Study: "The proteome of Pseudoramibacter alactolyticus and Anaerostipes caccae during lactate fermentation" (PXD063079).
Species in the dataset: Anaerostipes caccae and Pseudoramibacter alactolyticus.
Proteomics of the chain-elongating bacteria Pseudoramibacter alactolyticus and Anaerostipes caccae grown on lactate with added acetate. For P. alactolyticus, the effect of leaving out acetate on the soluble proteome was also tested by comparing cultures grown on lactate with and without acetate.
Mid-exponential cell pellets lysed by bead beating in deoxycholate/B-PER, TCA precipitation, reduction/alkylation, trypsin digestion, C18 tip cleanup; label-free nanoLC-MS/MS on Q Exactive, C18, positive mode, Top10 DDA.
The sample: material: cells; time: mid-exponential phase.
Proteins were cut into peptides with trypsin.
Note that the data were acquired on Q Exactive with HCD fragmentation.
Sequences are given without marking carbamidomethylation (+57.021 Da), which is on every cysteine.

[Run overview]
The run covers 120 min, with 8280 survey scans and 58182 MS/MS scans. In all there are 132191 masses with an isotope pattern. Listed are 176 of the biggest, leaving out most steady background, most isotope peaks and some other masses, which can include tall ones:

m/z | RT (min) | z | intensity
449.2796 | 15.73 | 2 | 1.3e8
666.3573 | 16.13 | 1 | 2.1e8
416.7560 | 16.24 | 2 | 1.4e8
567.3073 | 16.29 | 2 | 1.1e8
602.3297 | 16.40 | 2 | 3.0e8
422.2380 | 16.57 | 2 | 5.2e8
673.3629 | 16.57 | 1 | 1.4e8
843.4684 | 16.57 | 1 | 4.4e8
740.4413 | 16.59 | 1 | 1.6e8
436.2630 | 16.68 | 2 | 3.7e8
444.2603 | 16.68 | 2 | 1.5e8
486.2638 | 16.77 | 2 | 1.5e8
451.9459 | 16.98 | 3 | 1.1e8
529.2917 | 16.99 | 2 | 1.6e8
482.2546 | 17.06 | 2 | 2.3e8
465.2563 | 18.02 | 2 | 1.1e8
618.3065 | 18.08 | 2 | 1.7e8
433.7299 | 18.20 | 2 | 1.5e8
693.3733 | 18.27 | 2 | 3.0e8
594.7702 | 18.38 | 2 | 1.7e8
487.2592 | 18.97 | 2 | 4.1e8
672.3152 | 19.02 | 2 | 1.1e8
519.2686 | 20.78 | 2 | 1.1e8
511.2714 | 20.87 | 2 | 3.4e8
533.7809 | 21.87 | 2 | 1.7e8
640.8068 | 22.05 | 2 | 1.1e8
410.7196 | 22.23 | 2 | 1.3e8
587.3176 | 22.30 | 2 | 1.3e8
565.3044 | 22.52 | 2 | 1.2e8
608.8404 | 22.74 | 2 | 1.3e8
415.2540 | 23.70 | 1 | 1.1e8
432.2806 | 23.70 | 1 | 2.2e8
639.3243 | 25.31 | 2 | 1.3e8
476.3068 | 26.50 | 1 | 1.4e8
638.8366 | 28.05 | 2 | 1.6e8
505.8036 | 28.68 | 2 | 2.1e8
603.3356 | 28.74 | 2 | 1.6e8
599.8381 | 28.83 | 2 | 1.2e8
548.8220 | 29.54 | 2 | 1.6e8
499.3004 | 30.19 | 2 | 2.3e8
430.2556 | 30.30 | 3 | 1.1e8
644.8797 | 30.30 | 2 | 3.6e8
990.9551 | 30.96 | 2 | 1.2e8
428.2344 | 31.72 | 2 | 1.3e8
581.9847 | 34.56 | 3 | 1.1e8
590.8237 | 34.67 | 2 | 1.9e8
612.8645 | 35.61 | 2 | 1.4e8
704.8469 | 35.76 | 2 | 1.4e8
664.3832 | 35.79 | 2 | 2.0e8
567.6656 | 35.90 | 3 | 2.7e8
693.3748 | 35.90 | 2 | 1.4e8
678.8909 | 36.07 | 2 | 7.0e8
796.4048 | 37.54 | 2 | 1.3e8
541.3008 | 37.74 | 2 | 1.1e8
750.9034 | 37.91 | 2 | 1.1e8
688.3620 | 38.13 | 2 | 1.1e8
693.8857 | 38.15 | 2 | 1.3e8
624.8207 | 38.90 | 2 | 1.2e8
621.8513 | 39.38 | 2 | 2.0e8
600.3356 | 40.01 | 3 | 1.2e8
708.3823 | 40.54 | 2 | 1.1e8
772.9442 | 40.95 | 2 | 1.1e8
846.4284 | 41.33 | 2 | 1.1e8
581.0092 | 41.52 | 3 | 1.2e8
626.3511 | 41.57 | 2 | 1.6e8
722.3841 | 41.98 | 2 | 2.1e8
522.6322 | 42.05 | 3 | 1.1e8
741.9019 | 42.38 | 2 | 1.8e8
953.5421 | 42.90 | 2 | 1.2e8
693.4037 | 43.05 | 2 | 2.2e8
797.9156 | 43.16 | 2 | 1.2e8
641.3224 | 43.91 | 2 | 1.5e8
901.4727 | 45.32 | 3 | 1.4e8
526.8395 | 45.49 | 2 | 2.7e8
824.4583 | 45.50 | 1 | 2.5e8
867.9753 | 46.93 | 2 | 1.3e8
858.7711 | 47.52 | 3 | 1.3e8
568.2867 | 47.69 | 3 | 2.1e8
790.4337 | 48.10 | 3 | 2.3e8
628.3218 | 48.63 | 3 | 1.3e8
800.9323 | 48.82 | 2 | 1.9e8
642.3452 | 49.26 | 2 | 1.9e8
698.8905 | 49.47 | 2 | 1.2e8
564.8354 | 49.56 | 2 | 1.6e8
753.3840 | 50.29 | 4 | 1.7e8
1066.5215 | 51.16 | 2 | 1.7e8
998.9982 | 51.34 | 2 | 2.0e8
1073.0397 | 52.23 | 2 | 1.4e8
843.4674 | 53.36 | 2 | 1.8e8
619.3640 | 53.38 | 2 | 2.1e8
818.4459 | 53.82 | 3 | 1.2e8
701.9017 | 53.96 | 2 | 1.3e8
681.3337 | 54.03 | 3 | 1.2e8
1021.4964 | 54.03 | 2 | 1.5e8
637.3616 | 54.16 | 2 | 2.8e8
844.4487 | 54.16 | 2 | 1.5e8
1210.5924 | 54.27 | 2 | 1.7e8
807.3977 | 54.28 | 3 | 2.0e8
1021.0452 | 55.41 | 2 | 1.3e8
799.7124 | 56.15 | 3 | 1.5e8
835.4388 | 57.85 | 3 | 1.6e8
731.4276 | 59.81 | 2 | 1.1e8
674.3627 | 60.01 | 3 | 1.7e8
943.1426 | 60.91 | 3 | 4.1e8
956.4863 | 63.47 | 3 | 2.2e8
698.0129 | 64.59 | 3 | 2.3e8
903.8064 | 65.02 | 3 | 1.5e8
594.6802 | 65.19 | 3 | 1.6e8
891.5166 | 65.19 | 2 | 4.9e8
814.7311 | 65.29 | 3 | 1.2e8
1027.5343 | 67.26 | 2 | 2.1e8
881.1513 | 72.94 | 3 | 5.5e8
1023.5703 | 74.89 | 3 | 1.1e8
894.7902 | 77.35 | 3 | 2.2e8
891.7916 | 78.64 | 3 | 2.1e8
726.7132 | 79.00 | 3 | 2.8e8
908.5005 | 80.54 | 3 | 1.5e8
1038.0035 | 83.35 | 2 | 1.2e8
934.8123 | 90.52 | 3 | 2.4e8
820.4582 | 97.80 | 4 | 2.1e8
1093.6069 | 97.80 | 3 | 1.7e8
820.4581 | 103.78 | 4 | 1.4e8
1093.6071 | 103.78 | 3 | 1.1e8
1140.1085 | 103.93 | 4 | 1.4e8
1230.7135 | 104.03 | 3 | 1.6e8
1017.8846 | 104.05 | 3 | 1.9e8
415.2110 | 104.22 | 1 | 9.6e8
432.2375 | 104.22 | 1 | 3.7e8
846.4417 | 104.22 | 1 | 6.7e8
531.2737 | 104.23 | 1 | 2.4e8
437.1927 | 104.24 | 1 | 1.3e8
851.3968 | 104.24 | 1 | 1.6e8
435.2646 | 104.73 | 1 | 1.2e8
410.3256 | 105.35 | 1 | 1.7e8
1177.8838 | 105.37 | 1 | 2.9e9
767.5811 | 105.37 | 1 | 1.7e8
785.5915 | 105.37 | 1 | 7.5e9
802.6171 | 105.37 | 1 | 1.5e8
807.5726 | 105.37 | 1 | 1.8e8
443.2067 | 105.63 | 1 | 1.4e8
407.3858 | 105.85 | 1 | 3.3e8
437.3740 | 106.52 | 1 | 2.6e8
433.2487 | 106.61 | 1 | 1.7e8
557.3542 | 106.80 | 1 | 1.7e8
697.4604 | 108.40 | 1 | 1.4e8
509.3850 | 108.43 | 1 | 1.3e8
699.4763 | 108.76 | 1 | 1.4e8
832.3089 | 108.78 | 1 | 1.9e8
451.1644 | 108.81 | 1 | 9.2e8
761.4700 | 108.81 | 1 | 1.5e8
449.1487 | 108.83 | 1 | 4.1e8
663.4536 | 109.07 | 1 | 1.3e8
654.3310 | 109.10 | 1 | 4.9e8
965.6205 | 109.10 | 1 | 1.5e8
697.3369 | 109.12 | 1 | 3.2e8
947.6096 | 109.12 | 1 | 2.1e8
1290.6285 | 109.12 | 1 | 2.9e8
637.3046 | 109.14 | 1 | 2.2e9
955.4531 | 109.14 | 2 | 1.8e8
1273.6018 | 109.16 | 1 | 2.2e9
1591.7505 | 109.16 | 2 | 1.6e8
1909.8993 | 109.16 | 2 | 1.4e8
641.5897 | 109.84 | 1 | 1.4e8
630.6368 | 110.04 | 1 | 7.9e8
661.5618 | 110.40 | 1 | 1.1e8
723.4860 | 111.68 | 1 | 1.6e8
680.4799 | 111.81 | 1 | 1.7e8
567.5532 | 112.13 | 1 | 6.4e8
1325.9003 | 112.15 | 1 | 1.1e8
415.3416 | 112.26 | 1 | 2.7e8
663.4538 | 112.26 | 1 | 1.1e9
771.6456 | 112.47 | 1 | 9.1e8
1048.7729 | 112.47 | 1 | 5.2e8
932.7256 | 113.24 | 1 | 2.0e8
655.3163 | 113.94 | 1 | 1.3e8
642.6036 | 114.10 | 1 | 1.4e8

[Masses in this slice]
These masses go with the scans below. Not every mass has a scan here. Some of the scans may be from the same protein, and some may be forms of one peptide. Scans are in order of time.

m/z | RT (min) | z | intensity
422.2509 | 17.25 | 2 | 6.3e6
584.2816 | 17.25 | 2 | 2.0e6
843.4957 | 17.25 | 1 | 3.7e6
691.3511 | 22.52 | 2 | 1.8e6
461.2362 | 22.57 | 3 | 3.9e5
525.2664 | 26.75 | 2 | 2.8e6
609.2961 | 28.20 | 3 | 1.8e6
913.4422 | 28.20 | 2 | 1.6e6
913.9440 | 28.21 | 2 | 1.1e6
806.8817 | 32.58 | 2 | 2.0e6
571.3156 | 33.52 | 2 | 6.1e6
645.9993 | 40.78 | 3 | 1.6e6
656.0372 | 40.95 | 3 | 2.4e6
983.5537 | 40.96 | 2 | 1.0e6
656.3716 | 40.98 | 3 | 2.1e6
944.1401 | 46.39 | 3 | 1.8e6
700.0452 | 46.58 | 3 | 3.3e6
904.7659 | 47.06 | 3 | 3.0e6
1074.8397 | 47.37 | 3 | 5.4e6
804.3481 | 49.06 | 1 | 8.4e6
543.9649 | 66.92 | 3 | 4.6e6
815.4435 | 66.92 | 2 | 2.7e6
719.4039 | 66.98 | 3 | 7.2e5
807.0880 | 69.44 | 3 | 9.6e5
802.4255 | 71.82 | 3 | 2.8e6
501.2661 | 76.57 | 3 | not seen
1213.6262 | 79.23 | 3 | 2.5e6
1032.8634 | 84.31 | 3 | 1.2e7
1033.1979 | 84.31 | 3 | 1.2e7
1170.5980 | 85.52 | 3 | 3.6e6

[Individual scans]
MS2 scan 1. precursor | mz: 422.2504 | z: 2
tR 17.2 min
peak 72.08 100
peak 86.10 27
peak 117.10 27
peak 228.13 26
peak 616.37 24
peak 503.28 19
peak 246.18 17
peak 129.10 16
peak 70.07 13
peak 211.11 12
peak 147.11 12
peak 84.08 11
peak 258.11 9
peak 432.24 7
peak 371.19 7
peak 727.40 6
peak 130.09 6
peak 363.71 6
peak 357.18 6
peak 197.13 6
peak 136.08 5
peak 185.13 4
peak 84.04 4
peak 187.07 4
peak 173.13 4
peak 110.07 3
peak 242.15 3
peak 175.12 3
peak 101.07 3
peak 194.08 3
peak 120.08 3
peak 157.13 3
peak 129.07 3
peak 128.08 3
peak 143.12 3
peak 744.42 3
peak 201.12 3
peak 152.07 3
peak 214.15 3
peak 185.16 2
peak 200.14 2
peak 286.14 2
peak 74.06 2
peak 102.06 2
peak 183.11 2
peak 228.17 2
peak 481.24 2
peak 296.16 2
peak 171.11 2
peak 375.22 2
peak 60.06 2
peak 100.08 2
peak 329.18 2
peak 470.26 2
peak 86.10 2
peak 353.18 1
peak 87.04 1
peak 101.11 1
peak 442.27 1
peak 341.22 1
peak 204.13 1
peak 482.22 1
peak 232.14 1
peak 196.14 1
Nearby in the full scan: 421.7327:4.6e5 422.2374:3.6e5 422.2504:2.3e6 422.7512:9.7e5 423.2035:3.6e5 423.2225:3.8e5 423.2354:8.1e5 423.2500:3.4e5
Fragment annotation: 147.11: y1, 246.18: y2, 375.22: y3, 432.24: y4, 503.28: y5, 616.37: y6, 228.13: b2, 341.22: b3, 129.10: y1-H2O, 130.09: y1-NH3, 228.17: y2-H2O, 727.40: y7-NH3, 363.71: y7-H2O++, 211.11: b2-NH3, 200.14: a2, 129.07: internal AG, 157.13: internal IA-CO, 185.13: internal IA, 187.07: internal GE, 214.15: internal QI-CO, 242.15: internal QI, 258.11: internal AGE, 286.14: internal GEV, 357.18: internal AGEV, 371.19: internal IAGE, 72.08: imm. V, 84.04: imm. E-H2O, 84.08: imm. K-NH3, 86.10: imm. L/I, 101.07: imm. Q, 101.11: imm. K, 102.06: imm. E
Leading candidate: VQIAGEVK [99%]

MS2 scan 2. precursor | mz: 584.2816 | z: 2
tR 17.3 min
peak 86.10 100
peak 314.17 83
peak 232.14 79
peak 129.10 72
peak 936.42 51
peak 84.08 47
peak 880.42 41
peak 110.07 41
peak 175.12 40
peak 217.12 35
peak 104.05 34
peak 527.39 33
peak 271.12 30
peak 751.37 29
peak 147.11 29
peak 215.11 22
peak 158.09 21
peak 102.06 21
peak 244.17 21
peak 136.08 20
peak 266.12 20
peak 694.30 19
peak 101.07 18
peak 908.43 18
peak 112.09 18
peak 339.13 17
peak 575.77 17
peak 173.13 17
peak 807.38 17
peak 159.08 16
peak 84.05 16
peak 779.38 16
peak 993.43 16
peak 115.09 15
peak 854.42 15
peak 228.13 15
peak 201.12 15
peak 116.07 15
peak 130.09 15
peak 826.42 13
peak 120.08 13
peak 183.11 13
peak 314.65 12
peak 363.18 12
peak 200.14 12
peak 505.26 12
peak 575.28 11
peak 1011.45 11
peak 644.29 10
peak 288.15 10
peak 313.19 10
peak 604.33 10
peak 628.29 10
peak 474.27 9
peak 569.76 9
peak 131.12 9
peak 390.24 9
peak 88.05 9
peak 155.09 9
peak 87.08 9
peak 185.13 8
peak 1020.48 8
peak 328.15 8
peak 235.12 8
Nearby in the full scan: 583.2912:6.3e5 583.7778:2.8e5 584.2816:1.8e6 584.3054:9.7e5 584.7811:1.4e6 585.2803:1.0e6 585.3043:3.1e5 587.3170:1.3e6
Fragment annotation: 175.12: y1, 232.14: y2, 474.27: y4, 751.37: y6, 880.42: y7, 288.15: b2, 694.30: b5, 807.38: b6, 936.42: b7, 993.43: b8, 158.09: y1-NH3, 215.11: y2-NH3, 271.12: b2-NH3, 779.38: a6, 908.43: a7, 575.28: precursor-H2O++, 575.77: precursor-NH3++, 84.05: imm. E-H2O, 86.10: imm. L/I, 102.06: imm. E, 104.05: imm. M, 112.09: imm. R-NH3, 136.08: imm. Y
Leading candidate: MREYNLEGR [99%]

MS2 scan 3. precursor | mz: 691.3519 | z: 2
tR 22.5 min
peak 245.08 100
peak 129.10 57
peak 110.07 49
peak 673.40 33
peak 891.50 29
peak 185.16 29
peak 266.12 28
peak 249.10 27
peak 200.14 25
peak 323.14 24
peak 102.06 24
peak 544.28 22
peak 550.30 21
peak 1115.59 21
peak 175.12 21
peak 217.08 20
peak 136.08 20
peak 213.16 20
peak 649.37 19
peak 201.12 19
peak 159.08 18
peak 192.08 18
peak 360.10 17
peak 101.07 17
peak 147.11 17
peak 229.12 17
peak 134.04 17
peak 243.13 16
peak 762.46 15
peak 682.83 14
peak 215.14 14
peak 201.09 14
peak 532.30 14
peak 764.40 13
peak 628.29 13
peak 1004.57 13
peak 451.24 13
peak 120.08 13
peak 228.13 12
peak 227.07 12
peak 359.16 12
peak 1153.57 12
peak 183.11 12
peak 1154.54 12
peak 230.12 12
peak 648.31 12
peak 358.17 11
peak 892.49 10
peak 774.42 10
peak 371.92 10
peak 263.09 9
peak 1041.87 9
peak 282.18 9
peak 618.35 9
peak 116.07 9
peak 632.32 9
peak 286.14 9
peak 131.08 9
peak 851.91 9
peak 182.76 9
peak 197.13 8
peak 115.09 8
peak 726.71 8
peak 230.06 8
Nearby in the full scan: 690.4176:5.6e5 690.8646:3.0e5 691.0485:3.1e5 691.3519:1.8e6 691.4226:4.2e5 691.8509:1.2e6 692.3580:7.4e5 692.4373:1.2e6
Fragment annotation: 134.04: y1, 263.09: y2, 323.14: b3, 451.24: b4, 550.30: b5, 649.37: b6, 762.46: b7, 891.50: b8, 1004.57: b9, 245.08: y2-H2O, 360.10: y3-H2O, 532.30: b5-H2O, 682.83: precursor-NH3++, 102.06: imm. E, 110.07: imm. H
Leading candidate: ANHKVVLELDED [99%]

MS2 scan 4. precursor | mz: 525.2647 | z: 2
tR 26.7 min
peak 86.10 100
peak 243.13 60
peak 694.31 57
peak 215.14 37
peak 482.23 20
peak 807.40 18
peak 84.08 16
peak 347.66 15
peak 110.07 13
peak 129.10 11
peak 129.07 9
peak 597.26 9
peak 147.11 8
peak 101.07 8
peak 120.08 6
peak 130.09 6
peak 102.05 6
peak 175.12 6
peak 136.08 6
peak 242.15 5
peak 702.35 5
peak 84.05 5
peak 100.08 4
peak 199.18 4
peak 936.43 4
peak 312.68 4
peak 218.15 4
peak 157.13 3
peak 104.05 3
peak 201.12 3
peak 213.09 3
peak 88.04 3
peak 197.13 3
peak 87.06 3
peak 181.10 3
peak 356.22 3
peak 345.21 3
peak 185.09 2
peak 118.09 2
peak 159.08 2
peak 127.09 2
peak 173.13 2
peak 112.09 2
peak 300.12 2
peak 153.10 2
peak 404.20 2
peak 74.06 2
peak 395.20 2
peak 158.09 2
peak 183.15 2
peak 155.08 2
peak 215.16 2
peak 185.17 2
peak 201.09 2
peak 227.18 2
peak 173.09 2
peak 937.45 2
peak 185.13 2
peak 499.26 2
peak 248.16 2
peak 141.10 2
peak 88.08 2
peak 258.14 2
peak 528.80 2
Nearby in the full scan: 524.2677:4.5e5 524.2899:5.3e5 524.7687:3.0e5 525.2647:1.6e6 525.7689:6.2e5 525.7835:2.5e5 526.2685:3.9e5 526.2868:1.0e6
Fragment annotation: 175.12: y1, 395.20: y3, 482.23: y4, 597.26: y5, 694.31: y6, 347.66: y6++, 807.40: y7, 404.20: y7++, 243.13: b2, 356.22: b3, 158.09: y1-NH3, 215.14: a2, 185.09: internal PD-CO, 213.09: internal PD, 300.12: internal PDS, 84.05: imm. E-H2O, 86.10: imm. L/I, 88.04: imm. D, 102.05: imm. E, 112.09: imm. R-NH3, 136.08: imm. Y
Leading candidate: LELPDSYGR [90%]

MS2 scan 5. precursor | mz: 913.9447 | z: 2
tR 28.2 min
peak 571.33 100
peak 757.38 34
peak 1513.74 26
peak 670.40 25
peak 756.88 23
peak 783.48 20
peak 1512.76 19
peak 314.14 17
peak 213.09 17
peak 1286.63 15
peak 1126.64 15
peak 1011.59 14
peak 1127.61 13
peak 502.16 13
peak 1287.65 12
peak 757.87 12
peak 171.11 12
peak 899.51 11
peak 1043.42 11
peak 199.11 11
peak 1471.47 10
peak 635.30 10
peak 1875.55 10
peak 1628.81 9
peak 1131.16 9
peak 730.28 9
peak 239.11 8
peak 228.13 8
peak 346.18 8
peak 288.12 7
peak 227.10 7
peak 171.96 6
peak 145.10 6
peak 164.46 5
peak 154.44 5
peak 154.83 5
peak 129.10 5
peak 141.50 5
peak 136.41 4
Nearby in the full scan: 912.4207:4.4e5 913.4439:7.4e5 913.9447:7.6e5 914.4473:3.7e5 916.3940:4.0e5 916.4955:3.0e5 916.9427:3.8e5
Fragment annotation: 571.33: y5, 670.40: y6, 783.48: y7, 1011.59: y9, 1126.64: y10, 1286.63: y11, 1512.76: y13, 756.88: y13++, 199.11: b2, 314.14: b3, 1043.42: b9, 635.30: y11-NH3++, 171.11: a2, 213.09: internal PD, 227.10: internal PE, 502.16: internal DPEC, 757.38: y13++ 13C
Leading candidate: TPDPECDLDIVPNKGR selected as M+1 [99%]

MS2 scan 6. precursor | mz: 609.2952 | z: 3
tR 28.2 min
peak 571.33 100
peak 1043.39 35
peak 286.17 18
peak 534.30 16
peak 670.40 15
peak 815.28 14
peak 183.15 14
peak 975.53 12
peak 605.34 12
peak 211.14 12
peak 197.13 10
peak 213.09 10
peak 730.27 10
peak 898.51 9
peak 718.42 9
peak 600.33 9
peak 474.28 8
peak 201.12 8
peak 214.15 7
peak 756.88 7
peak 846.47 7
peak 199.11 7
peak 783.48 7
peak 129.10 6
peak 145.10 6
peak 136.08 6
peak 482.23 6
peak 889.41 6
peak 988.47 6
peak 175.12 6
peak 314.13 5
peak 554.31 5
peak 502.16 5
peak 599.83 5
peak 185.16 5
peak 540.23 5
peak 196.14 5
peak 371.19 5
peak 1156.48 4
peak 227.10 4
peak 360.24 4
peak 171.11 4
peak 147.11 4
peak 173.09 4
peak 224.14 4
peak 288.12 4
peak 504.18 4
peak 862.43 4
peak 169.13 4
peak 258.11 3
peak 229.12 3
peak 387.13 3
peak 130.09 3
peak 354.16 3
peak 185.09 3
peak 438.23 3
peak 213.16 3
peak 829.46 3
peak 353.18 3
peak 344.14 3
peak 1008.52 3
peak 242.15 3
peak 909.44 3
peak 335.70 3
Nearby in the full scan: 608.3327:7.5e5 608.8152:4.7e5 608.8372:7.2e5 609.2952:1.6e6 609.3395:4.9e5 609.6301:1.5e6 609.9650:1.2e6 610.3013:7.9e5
Fragment annotation: 175.12: y1, 360.24: y3, 474.28: y4, 571.33: y5, 286.17: y5++, 670.40: y6, 335.70: y6++, 783.48: y7, 898.51: y8, 756.88: y13++, 199.11: b2, 314.13: b3, 540.23: b5, 815.28: b7, 1043.39: b9, 1156.48: b10, 554.31: y5-NH3, 171.11: a2, 169.13: internal VP-CO, 185.09: internal PD-CO, 185.16: internal IV-CO, 197.13: internal VP, 201.12: internal DL-CO, 213.09: internal PD, 213.16: internal IV, 227.10: internal PE, 229.12: internal DL, 344.14: internal DLD, 387.13: internal PEC, 502.16: internal DPEC, 504.18: internal CDLD, 730.27: internal PECDLD
Leading candidate: TPDPECDLDIVPNKGR [99%]

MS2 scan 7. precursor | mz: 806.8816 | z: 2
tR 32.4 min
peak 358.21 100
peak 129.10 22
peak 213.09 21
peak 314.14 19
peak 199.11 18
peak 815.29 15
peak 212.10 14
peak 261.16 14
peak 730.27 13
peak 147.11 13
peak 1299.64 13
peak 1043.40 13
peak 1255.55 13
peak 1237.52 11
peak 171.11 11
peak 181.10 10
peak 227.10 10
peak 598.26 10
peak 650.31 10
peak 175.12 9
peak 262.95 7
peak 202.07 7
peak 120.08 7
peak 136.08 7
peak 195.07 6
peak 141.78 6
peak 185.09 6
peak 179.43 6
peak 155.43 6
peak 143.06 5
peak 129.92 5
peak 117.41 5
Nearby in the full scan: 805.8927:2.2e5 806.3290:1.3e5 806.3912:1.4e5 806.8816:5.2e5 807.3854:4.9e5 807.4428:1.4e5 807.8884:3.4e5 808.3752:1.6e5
Relative to scan 6, this peptide measures about 213.12 Da lighter. Shared peaks include that scan's b2, b3, b7 and b9. Moved by the same mass, divided by the ion's charge: that scan's y4 to 261.16 (y2 here), y5 to 358.21 (y3 here), y13++ to 650.31 (y11++ here).
Fragment annotation: 147.11: y1, 261.16: y2, 358.21: y3, 1299.64: y11, 650.31: y11++, 199.11: b2, 314.14: b3, 815.29: b7, 1043.40: b9, 1255.55: b11, 129.10: y1-H2O, 181.10: b2-H2O, 1237.52: b11-H2O, 171.11: a2, 185.09: internal PD-CO, 212.10: internal PN, 213.09: internal PD, 227.10: internal PE, 730.27: internal PECDLD
Leading candidate: TPDPECDLDIVPNK [95%]

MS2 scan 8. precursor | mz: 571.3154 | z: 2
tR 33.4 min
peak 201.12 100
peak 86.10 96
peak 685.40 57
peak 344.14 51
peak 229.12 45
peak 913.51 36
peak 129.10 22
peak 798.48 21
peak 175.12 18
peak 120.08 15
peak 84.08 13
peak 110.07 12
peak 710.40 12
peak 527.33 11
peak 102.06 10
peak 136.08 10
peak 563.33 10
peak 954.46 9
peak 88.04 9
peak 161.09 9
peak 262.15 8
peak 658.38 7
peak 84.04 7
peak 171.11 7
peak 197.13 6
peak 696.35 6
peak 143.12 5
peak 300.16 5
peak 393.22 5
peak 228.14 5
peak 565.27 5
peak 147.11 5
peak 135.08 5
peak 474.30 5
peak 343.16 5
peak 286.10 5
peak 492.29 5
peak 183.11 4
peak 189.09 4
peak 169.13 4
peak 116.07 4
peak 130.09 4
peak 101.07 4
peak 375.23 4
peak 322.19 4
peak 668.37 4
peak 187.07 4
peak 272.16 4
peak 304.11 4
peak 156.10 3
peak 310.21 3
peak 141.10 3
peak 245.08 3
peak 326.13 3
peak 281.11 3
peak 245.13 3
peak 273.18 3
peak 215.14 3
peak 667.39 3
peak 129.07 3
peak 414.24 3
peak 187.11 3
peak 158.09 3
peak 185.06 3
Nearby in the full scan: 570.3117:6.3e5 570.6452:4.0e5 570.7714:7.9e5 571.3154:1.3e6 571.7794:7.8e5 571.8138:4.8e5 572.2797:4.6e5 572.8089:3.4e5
Fragment annotation: 175.12: y1, 262.15: y2, 375.23: y3, 474.30: y4, 685.40: y6, 798.48: y7, 913.51: y8, 229.12: b2, 344.14: b3, 158.09: y1-NH3, 245.13: y2-NH3, 667.39: y6-H2O, 668.37: y6-NH3, 326.13: b3-H2O, 88.04: a1, 201.12: a2, 169.13: internal PV-CO, 197.13: internal PV, 228.14: internal IN, 310.21: internal PVI, 343.16: internal DIN, 86.10: imm. L/I
Leading candidate: DLDINPVISR [99%]

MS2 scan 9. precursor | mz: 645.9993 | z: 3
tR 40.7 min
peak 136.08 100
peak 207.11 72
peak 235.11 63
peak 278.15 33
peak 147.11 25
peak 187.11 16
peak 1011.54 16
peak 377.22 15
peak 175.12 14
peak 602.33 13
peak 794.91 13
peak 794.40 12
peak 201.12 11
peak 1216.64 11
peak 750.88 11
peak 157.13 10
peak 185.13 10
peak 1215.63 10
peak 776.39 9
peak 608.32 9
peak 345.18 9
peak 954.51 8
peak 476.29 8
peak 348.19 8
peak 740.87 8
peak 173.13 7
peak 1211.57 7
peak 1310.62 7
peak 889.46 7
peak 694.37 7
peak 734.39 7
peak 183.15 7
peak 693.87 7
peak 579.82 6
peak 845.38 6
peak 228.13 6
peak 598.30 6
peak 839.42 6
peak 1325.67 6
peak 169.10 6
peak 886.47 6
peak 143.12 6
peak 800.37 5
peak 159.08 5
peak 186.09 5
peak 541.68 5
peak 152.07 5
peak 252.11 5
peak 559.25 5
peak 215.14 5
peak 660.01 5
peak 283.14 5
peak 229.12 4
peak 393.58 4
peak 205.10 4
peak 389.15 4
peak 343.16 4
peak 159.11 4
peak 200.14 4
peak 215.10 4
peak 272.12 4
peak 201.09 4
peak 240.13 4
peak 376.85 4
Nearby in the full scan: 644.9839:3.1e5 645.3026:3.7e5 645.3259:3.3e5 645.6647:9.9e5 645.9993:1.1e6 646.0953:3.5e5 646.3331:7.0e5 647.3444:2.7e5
Fragment annotation: 147.11: y1, 278.15: y2, 377.22: y3, 476.29: y4, 954.51: y9, 1011.54: y10, 579.82: y11++, 1215.63: y12, 608.32: y12++, 750.88: y15++, 794.40: y16++, 886.47: y18++, 235.11: b2, 348.19: b3, 207.11: a2, 157.13: internal AL-CO, 173.13: internal LS-CO, 185.13: internal AL, 186.09: internal NA, 201.12: internal LS, 205.10: internal GF, 228.13: internal GLG, 252.11: internal HN, 343.16: internal N[+0.9840]GLG, 136.08: imm. Y, 794.91: y16++ 13C, 1216.64: y12 13C
Leading candidate: YALSN[+0.9840]GLGFGGHNAVVVMK selected as M+1 [90%]

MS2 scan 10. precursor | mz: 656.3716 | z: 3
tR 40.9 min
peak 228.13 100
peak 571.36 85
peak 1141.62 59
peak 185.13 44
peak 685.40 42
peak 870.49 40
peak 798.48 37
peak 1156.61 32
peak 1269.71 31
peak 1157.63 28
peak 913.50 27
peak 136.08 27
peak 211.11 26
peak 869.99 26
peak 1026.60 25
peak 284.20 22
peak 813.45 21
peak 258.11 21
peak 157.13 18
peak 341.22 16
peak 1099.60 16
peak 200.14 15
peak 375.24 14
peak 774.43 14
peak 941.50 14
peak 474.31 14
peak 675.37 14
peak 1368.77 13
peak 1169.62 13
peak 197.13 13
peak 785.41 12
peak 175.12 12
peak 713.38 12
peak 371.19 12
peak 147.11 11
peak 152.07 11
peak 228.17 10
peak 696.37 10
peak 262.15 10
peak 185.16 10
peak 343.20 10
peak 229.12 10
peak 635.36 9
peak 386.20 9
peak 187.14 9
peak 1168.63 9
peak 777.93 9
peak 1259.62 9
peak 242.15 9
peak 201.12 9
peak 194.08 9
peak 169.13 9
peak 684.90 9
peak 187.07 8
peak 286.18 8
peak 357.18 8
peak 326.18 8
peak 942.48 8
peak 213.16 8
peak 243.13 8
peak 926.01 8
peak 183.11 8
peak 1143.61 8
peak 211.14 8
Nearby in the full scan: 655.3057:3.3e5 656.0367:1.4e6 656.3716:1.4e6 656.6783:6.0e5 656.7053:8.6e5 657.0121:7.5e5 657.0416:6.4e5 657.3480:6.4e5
Fragment annotation: 175.12: y1, 262.15: y2, 375.24: y3, 474.31: y4, 571.36: y5, 286.18: y5++, 685.40: y6, 343.20: y6++, 798.48: y7, 913.50: y8, 1026.60: y9, 1141.62: y10, 1269.71: y11, 635.36: y11++, 1368.77: y12, 684.90: y12++, 777.93: y14++, 813.45: y15++, 869.99: y16++, 228.13: b2, 341.22: b3, 1168.63: b11, 211.11: b2-NH3, 200.14: a2, 157.13: internal IA-CO, 169.13: internal PV-CO, 183.11: internal IS-H2O, 185.13: internal IA, 185.16: internal VI-CO, 187.07: internal GE, 197.13: internal PV, 201.12: internal IS, 213.16: internal VI, 228.17: internal VK, 229.12: internal EV, 242.15: internal QI, 258.11: internal AGE, 357.18: internal AGEV, 371.19: internal IAGE, 870.49: y16++ 13C
Leading candidate: VQIAGEVKDLDINPVISR selected as M+1 [99%]

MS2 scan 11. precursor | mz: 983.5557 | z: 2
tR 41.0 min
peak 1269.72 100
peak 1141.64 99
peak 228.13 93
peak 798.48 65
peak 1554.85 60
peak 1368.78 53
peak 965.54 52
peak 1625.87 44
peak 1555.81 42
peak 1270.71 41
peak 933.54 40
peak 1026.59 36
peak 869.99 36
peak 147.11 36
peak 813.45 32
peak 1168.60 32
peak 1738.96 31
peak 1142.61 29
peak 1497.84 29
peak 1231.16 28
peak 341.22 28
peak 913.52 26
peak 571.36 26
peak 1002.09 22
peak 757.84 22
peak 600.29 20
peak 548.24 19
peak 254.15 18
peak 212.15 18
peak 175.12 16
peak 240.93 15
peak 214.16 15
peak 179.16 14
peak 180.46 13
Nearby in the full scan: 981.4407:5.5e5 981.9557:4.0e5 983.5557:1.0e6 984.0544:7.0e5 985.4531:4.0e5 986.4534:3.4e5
Compared with scan 8, this peptide measures about 824.48 Da heavier. The peaks in common include scan 8's y1, y7 and y8.
Fragment annotation: 175.12: y1, 571.36: y5, 798.48: y7, 913.52: y8, 1026.59: y9, 1141.64: y10, 1269.72: y11, 1368.78: y12, 1497.84: y13, 1554.85: y14, 1625.87: y15, 813.45: y15++, 1738.96: y16, 869.99: y16++, 228.13: b2, 341.22: b3
Leading candidate: VQIAGEVKDLDINPVISR [99%]

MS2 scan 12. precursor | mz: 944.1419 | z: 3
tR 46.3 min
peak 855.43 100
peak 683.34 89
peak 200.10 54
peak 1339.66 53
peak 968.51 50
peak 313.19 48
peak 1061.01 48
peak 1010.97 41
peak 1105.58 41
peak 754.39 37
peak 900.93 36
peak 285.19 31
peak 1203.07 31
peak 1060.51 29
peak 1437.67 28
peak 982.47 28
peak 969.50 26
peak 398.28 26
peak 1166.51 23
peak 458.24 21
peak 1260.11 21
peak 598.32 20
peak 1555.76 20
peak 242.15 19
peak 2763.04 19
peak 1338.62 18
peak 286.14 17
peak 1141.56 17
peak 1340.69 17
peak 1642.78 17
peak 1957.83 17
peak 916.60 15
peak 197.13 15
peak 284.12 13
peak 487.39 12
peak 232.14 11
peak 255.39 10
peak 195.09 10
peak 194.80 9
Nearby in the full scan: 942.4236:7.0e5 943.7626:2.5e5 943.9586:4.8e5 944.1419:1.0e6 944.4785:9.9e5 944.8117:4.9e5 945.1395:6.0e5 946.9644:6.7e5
Fragment annotation: 232.14: y2, 458.24: y4, 683.34: y6, 754.39: y7, 855.43: y8, 968.51: y9, 1105.58: y10, 1339.66: y12, 1555.76: y14, 1642.78: y15, 900.93: y17++, 982.47: y18++, 1010.97: y19++, 1060.51: y20++, 1203.07: y23++, 200.10: b3, 313.19: b4, 1437.67: y13-NH3, 285.19: a4, 284.12: internal PEG, 286.14: internal GEV, 1061.01: y20++ 13C
Leading candidate: GAAILGEVVGYGTSTDAYHITAPQPEGR [99%]

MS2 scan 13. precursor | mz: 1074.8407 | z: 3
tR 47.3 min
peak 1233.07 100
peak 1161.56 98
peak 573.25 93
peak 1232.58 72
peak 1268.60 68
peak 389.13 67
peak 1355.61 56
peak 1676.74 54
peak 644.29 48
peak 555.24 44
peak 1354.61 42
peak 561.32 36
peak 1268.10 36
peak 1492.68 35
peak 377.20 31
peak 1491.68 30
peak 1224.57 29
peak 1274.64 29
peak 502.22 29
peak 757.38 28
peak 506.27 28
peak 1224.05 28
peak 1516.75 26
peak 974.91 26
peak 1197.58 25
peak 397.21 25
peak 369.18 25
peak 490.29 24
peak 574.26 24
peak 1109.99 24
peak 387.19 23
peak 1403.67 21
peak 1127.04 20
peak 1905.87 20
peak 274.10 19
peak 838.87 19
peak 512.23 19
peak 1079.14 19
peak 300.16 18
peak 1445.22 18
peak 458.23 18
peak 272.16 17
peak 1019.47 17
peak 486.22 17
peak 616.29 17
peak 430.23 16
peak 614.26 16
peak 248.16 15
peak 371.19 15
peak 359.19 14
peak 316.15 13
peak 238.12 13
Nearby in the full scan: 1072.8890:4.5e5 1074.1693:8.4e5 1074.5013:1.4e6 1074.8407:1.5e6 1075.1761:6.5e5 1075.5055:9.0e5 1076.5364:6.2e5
Fragment annotation: 248.16: y2, 377.20: y3, 490.29: y4, 561.32: y5, 1354.61: y13, 1491.68: y14, 1676.74: y16, 838.87: y16++, 1232.58: y23++, 1268.10: y24++, 272.16: b3, 387.19: b4, 458.23: b5, 573.25: b6, 757.38: b8, 1268.60: b13, 359.19: y3-H2O, 1224.05: y23-NH3++, 369.18: b4-H2O, 555.24: b6-H2O, 1905.87: b19-H2O, 430.23: a5, 274.10: internal SDA, 300.16: internal ADI, 316.15: internal LSD, 371.19: internal ADIA, 389.13: internal SDAD, 397.21: internal DIAP, 512.23: internal PDAID, 1355.61: y13 13C, 1492.68: y14 13C
Leading candidate: ALSDADIAPDAIDYINAHGTSTSMNDAIETK selected as M+2 [90%]

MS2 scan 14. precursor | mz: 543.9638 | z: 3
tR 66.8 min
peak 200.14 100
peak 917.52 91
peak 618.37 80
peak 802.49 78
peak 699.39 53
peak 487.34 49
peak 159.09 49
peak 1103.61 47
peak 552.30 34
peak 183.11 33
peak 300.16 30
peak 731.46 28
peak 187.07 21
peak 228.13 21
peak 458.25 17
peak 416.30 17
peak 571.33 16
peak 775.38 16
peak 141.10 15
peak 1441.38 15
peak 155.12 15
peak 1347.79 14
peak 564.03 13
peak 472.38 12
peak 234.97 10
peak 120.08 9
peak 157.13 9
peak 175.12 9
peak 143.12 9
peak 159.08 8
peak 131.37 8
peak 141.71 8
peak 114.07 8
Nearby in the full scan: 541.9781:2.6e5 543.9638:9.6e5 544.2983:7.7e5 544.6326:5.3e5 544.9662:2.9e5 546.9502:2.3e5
Fragment annotation: 416.30: y3, 487.34: y4, 618.37: y5, 731.46: y6, 802.49: y7, 917.52: y8, 1103.61: y9, 552.30: y9++, 228.13: b2, 200.14: a2, 187.07: internal DA, 300.16: internal LDA, 159.09: imm. W
Leading candidate: NLDALWDALMAIRK [99%]

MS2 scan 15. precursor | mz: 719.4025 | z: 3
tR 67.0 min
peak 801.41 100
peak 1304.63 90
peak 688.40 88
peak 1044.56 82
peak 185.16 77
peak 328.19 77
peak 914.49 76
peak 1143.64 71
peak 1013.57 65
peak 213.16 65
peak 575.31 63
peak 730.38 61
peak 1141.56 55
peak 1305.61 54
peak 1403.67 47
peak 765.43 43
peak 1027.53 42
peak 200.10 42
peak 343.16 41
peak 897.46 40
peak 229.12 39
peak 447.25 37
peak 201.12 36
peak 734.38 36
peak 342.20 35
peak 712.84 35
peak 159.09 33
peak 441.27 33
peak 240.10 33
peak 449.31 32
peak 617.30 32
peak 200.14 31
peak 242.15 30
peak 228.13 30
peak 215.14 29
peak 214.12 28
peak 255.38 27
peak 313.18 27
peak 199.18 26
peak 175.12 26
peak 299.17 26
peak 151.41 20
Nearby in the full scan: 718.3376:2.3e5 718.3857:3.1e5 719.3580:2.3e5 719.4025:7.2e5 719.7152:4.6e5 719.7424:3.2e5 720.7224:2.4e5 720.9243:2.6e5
Fragment annotation: 447.25: y4, 575.31: y5, 688.40: y6, 1044.56: y9, 1143.64: y10, 617.30: b6, 730.38: b7, 801.41: b8, 914.49: b9, 1013.57: b10, 1027.53: y9-NH3, 897.46: b9-NH3, 313.18: internal VVN, 343.16: internal VNE
Leading candidate: SDKATNIALVVNEILQNSVK [90%]

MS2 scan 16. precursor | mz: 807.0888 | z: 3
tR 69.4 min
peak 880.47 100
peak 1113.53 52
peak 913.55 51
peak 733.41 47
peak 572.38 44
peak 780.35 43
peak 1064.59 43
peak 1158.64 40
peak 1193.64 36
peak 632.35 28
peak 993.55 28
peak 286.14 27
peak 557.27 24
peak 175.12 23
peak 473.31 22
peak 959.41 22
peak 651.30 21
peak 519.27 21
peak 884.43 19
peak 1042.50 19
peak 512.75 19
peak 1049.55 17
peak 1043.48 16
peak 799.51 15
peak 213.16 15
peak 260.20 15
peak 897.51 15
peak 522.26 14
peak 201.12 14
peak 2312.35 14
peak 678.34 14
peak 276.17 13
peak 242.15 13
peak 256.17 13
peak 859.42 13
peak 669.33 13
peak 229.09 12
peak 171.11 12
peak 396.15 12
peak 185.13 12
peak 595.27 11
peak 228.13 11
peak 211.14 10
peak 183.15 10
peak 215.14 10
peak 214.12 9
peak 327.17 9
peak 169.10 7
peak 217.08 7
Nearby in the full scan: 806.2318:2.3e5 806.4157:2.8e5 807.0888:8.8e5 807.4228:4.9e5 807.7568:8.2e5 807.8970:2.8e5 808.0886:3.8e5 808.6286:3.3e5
Fragment annotation: 175.12: y1, 519.27: y4, 632.35: y5, 733.41: y6, 880.47: y7, 993.55: y8, 1064.59: y9, 1193.64: y10, 884.43: b9, 1042.50: b11, 1113.53: b12, 557.27: b12++, 678.34: b14++, 512.75: b11-H2O++, 669.33: b14-H2O++, 171.11: internal LG, 185.13: internal AI, 215.14: internal TL, 242.15: internal LGA
Leading candidate: SM[+15.9949]TGHLLGATGAIEAIFTLCALR [98%]

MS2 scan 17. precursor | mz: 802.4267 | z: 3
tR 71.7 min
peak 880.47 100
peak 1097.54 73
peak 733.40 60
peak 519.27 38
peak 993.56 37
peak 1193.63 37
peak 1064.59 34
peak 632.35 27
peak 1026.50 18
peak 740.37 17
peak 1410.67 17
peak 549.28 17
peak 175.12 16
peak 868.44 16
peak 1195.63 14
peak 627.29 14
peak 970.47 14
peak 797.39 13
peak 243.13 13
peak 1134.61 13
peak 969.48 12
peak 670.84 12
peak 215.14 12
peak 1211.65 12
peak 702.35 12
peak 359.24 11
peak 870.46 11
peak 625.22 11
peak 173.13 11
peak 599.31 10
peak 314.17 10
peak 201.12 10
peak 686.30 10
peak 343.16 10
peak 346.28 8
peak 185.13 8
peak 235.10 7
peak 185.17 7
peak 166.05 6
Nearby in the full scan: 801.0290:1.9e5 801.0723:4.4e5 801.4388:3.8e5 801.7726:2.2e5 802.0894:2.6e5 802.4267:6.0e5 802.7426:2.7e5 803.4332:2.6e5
Fragment annotation: 175.12: y1, 359.24: y3, 519.27: y4, 632.35: y5, 733.40: y6, 880.47: y7, 993.56: y8, 1064.59: y9, 1193.63: y10, 627.29: b6, 740.37: b7, 797.39: b8, 868.44: b9, 969.48: b10, 1026.50: b11, 1097.54: b12, 549.28: b12++, 185.13: internal AI, 215.14: internal TL, 243.13: internal IE, 314.17: internal AIE
Leading candidate: SMTGHLLGATGAIEAIFTLCALR selected as M+2 [99%]

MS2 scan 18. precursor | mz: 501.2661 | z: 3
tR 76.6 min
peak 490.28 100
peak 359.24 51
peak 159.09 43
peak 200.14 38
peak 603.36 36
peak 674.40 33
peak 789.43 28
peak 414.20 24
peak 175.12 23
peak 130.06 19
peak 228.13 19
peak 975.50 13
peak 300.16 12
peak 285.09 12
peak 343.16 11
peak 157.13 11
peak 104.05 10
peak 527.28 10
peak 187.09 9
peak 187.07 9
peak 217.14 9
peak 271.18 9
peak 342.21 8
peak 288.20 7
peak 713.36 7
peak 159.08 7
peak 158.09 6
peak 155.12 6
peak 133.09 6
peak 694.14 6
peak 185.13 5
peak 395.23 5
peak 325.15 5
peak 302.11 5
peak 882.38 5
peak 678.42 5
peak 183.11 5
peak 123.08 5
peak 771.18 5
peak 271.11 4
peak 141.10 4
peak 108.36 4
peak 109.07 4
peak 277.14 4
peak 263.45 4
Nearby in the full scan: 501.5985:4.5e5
Compared with scan 14, the neutral mass is about 128.09 Da lighter. The peaks in common include scan 14's b2. Moved by the same mass: that scan's y3 to 288.20 (y2 here), y4 to 359.24 (y3 here), y5 to 490.28 (y4 here), y6 to 603.36 (y5 here), y7 to 674.40 (y6 here).
Fragment annotation: 175.12: y1, 288.20: y2, 359.24: y3, 490.28: y4, 603.36: y5, 674.40: y6, 789.43: y7, 975.50: y8, 228.13: b2, 343.16: b3, 414.20: b4, 527.28: b5, 713.36: b6, 158.09: y1-NH3, 271.18: y2-NH3, 342.21: y3-NH3, 325.15: b3-H2O, 200.14: a2, 157.13: internal AL-CO, 159.08: internal DA-CO, 185.13: internal AL, 187.07: internal DA, 300.16: internal LDA, 302.11: internal WD, 104.05: imm. M, 159.09: imm. W
Leading candidate: NLDALWDALMAIR [99%]

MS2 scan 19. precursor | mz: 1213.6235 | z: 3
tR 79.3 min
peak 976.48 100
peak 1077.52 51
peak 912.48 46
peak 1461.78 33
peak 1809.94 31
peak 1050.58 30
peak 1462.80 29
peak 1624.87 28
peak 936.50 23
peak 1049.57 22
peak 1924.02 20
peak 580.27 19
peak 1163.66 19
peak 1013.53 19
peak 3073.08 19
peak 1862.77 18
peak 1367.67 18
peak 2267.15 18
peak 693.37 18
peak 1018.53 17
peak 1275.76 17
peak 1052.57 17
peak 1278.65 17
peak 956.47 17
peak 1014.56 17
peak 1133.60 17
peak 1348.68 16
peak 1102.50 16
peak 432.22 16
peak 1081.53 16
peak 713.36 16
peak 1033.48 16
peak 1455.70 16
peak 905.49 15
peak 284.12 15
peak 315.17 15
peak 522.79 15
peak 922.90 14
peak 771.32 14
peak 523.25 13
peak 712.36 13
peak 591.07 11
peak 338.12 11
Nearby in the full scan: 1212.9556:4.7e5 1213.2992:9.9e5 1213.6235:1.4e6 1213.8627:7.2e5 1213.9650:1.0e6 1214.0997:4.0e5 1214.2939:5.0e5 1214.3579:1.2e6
Fragment annotation: 432.22: y4, 936.50: y8, 1049.57: y9, 1275.76: y11, 1461.78: y13, 1624.87: y14, 1809.94: y16, 905.49: y16++, 1133.60: y20++, 1367.67: y25++, 1018.53: b9, 284.12: internal PDA, 315.17: internal KDA, 1050.58: y9 13C
Leading candidate: KTSVINFNNPDAAVEN[+0.9840]LGQYGELLLQTFKDAAR selected as M+1 [75%] / KTSVINFNNPDAAVENLGQYGELLLQTFKDAAR selected as M+2 [10%]
The extra dalton could be deamidation or an isotope peak.

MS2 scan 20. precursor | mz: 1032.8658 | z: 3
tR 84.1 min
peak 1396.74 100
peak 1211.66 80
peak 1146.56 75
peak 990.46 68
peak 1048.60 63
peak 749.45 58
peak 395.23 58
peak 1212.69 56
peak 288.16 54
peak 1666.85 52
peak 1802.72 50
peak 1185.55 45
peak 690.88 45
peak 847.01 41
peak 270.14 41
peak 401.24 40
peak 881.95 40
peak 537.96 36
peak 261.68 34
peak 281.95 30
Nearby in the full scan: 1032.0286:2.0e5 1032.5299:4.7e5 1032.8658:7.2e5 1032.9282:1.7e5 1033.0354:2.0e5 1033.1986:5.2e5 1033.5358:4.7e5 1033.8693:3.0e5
Fragment annotation: 395.23: y3, 749.45: y6, 1048.60: y9, 1211.66: y10, 1396.74: y12, 288.16: b3, 401.24: b4, 270.14: b3-H2O
Leading candidate: TSVINFNNPDAAVENLGQYGELLLQTFK selected as M+1 [85%]

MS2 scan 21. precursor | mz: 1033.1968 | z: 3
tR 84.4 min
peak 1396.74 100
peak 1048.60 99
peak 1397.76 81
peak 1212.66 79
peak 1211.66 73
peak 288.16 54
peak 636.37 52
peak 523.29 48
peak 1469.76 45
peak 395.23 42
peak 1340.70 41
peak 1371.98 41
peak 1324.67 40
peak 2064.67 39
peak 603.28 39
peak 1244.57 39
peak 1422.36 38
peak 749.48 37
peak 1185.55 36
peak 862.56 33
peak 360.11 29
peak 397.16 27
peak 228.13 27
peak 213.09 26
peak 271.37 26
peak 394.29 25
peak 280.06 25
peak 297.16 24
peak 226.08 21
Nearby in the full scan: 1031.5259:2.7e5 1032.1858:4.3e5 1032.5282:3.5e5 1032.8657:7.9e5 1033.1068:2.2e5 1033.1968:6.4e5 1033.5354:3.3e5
Fragment annotation: 395.23: y3, 523.29: y4, 636.37: y5, 862.56: y7, 1048.60: y9, 1211.66: y10, 1396.74: y12, 288.16: b3, 1244.57: b12, 213.09: internal PD, 228.13: internal IN, 1212.66: y10 13C
Leading candidate: TSVINFNNPDAAVENLGQYGELLLQTFK selected as M+2 [75%]

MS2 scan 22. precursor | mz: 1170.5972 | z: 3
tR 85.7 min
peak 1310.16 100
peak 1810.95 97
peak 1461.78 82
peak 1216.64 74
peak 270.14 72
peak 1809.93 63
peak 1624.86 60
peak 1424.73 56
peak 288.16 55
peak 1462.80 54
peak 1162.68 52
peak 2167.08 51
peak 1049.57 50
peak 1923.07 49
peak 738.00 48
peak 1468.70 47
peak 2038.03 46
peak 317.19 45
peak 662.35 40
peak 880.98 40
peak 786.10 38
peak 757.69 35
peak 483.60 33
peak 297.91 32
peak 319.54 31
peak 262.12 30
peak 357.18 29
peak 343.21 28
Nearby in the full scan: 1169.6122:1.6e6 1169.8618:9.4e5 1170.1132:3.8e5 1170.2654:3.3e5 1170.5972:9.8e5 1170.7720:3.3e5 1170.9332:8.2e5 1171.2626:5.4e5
Fragment annotation: 317.19: y3, 1049.57: y9, 1162.68: y10, 1461.78: y13, 1624.86: y14, 1809.93: y16, 1310.16: y24++, 288.16: b3, 662.35: b6, 270.14: b3-H2O, 262.12: internal NF, 1810.95: y16 13C
Leading candidate: TSVINFNNPDAAVENLGQYGELLLQTFKDAAR selected as M+1 [75%] / TSVINFNN[+0.9840]PDAAVENLGQYGELLLQTFKDAAR [5%]
The extra dalton could be deamidation or an isotope peak.

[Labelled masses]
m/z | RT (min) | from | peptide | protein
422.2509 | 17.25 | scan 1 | VQIAGEVK | fabF
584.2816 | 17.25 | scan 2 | MREYNLEGR | Barstar (Barnase inhibitor) (E6MI19)
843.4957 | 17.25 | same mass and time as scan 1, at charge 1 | VQIAGEVK | fabF
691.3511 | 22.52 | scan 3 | ANHKVVLELDED | Barstar (Barnase inhibitor) (E6MI19)
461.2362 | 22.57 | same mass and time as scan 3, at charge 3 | ANHKVVLELDED | Barstar (Barnase inhibitor) (E6MI19)
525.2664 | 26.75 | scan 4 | LELPDSYGR | Barstar (Barnase inhibitor) (E6MI19)
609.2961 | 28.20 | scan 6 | TPDPECDLDIVPNKGR | fabF
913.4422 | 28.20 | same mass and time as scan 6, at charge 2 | TPDPECDLDIVPNKGR | fabF
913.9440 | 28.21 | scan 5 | TPDPECDLDIVPNKGR selected as M+1 | fabF
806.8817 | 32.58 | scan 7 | TPDPECDLDIVPNK | fabF
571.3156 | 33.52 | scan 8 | DLDINPVISR | fabF
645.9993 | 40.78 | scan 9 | YALSN[+0.9840]GLGFGGHNAVVVMK selected as M+1 | fabF
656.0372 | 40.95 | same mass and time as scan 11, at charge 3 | VQIAGEVKDLDINPVISR | fabF
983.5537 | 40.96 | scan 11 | VQIAGEVKDLDINPVISR | fabF
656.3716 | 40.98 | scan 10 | VQIAGEVKDLDINPVISR selected as M+1 | fabF
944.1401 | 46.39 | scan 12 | GAAILGEVVGYGTSTDAYHITAPQPEGR | fabF
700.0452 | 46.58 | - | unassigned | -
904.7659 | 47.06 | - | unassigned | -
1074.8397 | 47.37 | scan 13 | ALSDADIAPDAIDYINAHGTSTSMNDAIETK selected as M+2 | fabF
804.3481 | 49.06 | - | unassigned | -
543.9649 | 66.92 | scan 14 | NLDALWDALMAIRK | Barstar (Barnase inhibitor) (E6MI19)
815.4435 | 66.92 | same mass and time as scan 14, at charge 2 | NLDALWDALMAIRK | Barstar (Barnase inhibitor) (E6MI19)
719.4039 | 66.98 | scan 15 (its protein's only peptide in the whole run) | SDKATNIALVVNEILQNSVK | histidine kinase (E6MIA4) (rests on one peptide)
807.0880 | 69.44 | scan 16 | SM[+15.9949]TGHLLGATGAIEAIFTLCALR | fabF
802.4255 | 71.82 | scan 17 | SMTGHLLGATGAIEAIFTLCALR selected as M+2 | fabF
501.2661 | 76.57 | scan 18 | NLDALWDALMAIR | Barstar (Barnase inhibitor) (E6MI19)
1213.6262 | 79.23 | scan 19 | KTSVINFNNPDAAVEN[+0.9840]LGQYGELLLQTFKDAAR selected as M+1 (uncertain) | Barstar (Barnase inhibitor) (E6MI19), if the peptide is right
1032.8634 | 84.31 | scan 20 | TSVINFNNPDAAVENLGQYGELLLQTFK selected as M+1 | Barstar (Barnase inhibitor) (E6MI19)
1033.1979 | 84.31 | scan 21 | TSVINFNNPDAAVENLGQYGELLLQTFK selected as M+2 (uncertain) | Barstar (Barnase inhibitor) (E6MI19), if the peptide is right
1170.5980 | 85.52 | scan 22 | TSVINFNNPDAAVENLGQYGELLLQTFKDAAR selected as M+1 (uncertain) | Barstar (Barnase inhibitor) (E6MI19), if the peptide is right

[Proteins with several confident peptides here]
- Scans 1, 5, 6, 7, 8, 9, 10, 11, 12, 13, 16 and 17: 9 peptides of 3-oxoacyl-[acyl-carrier-protein] synthase 2 (fabF, E6MHX3). These scans cover residues 48-65, 251-278, 287-317, 337-359, 371-386 and 392-410 of its 414 residues.
- Scans 2, 3, 4, 14, 18 and 20: 6 peptides of Barstar (Barnase inhibitor) (HMP0721_1724, E6MI19). These scans cover residues 1-9, 25-75 and 80-91 of its 91 residues. Scans 19, 21 and 22 may belong here too.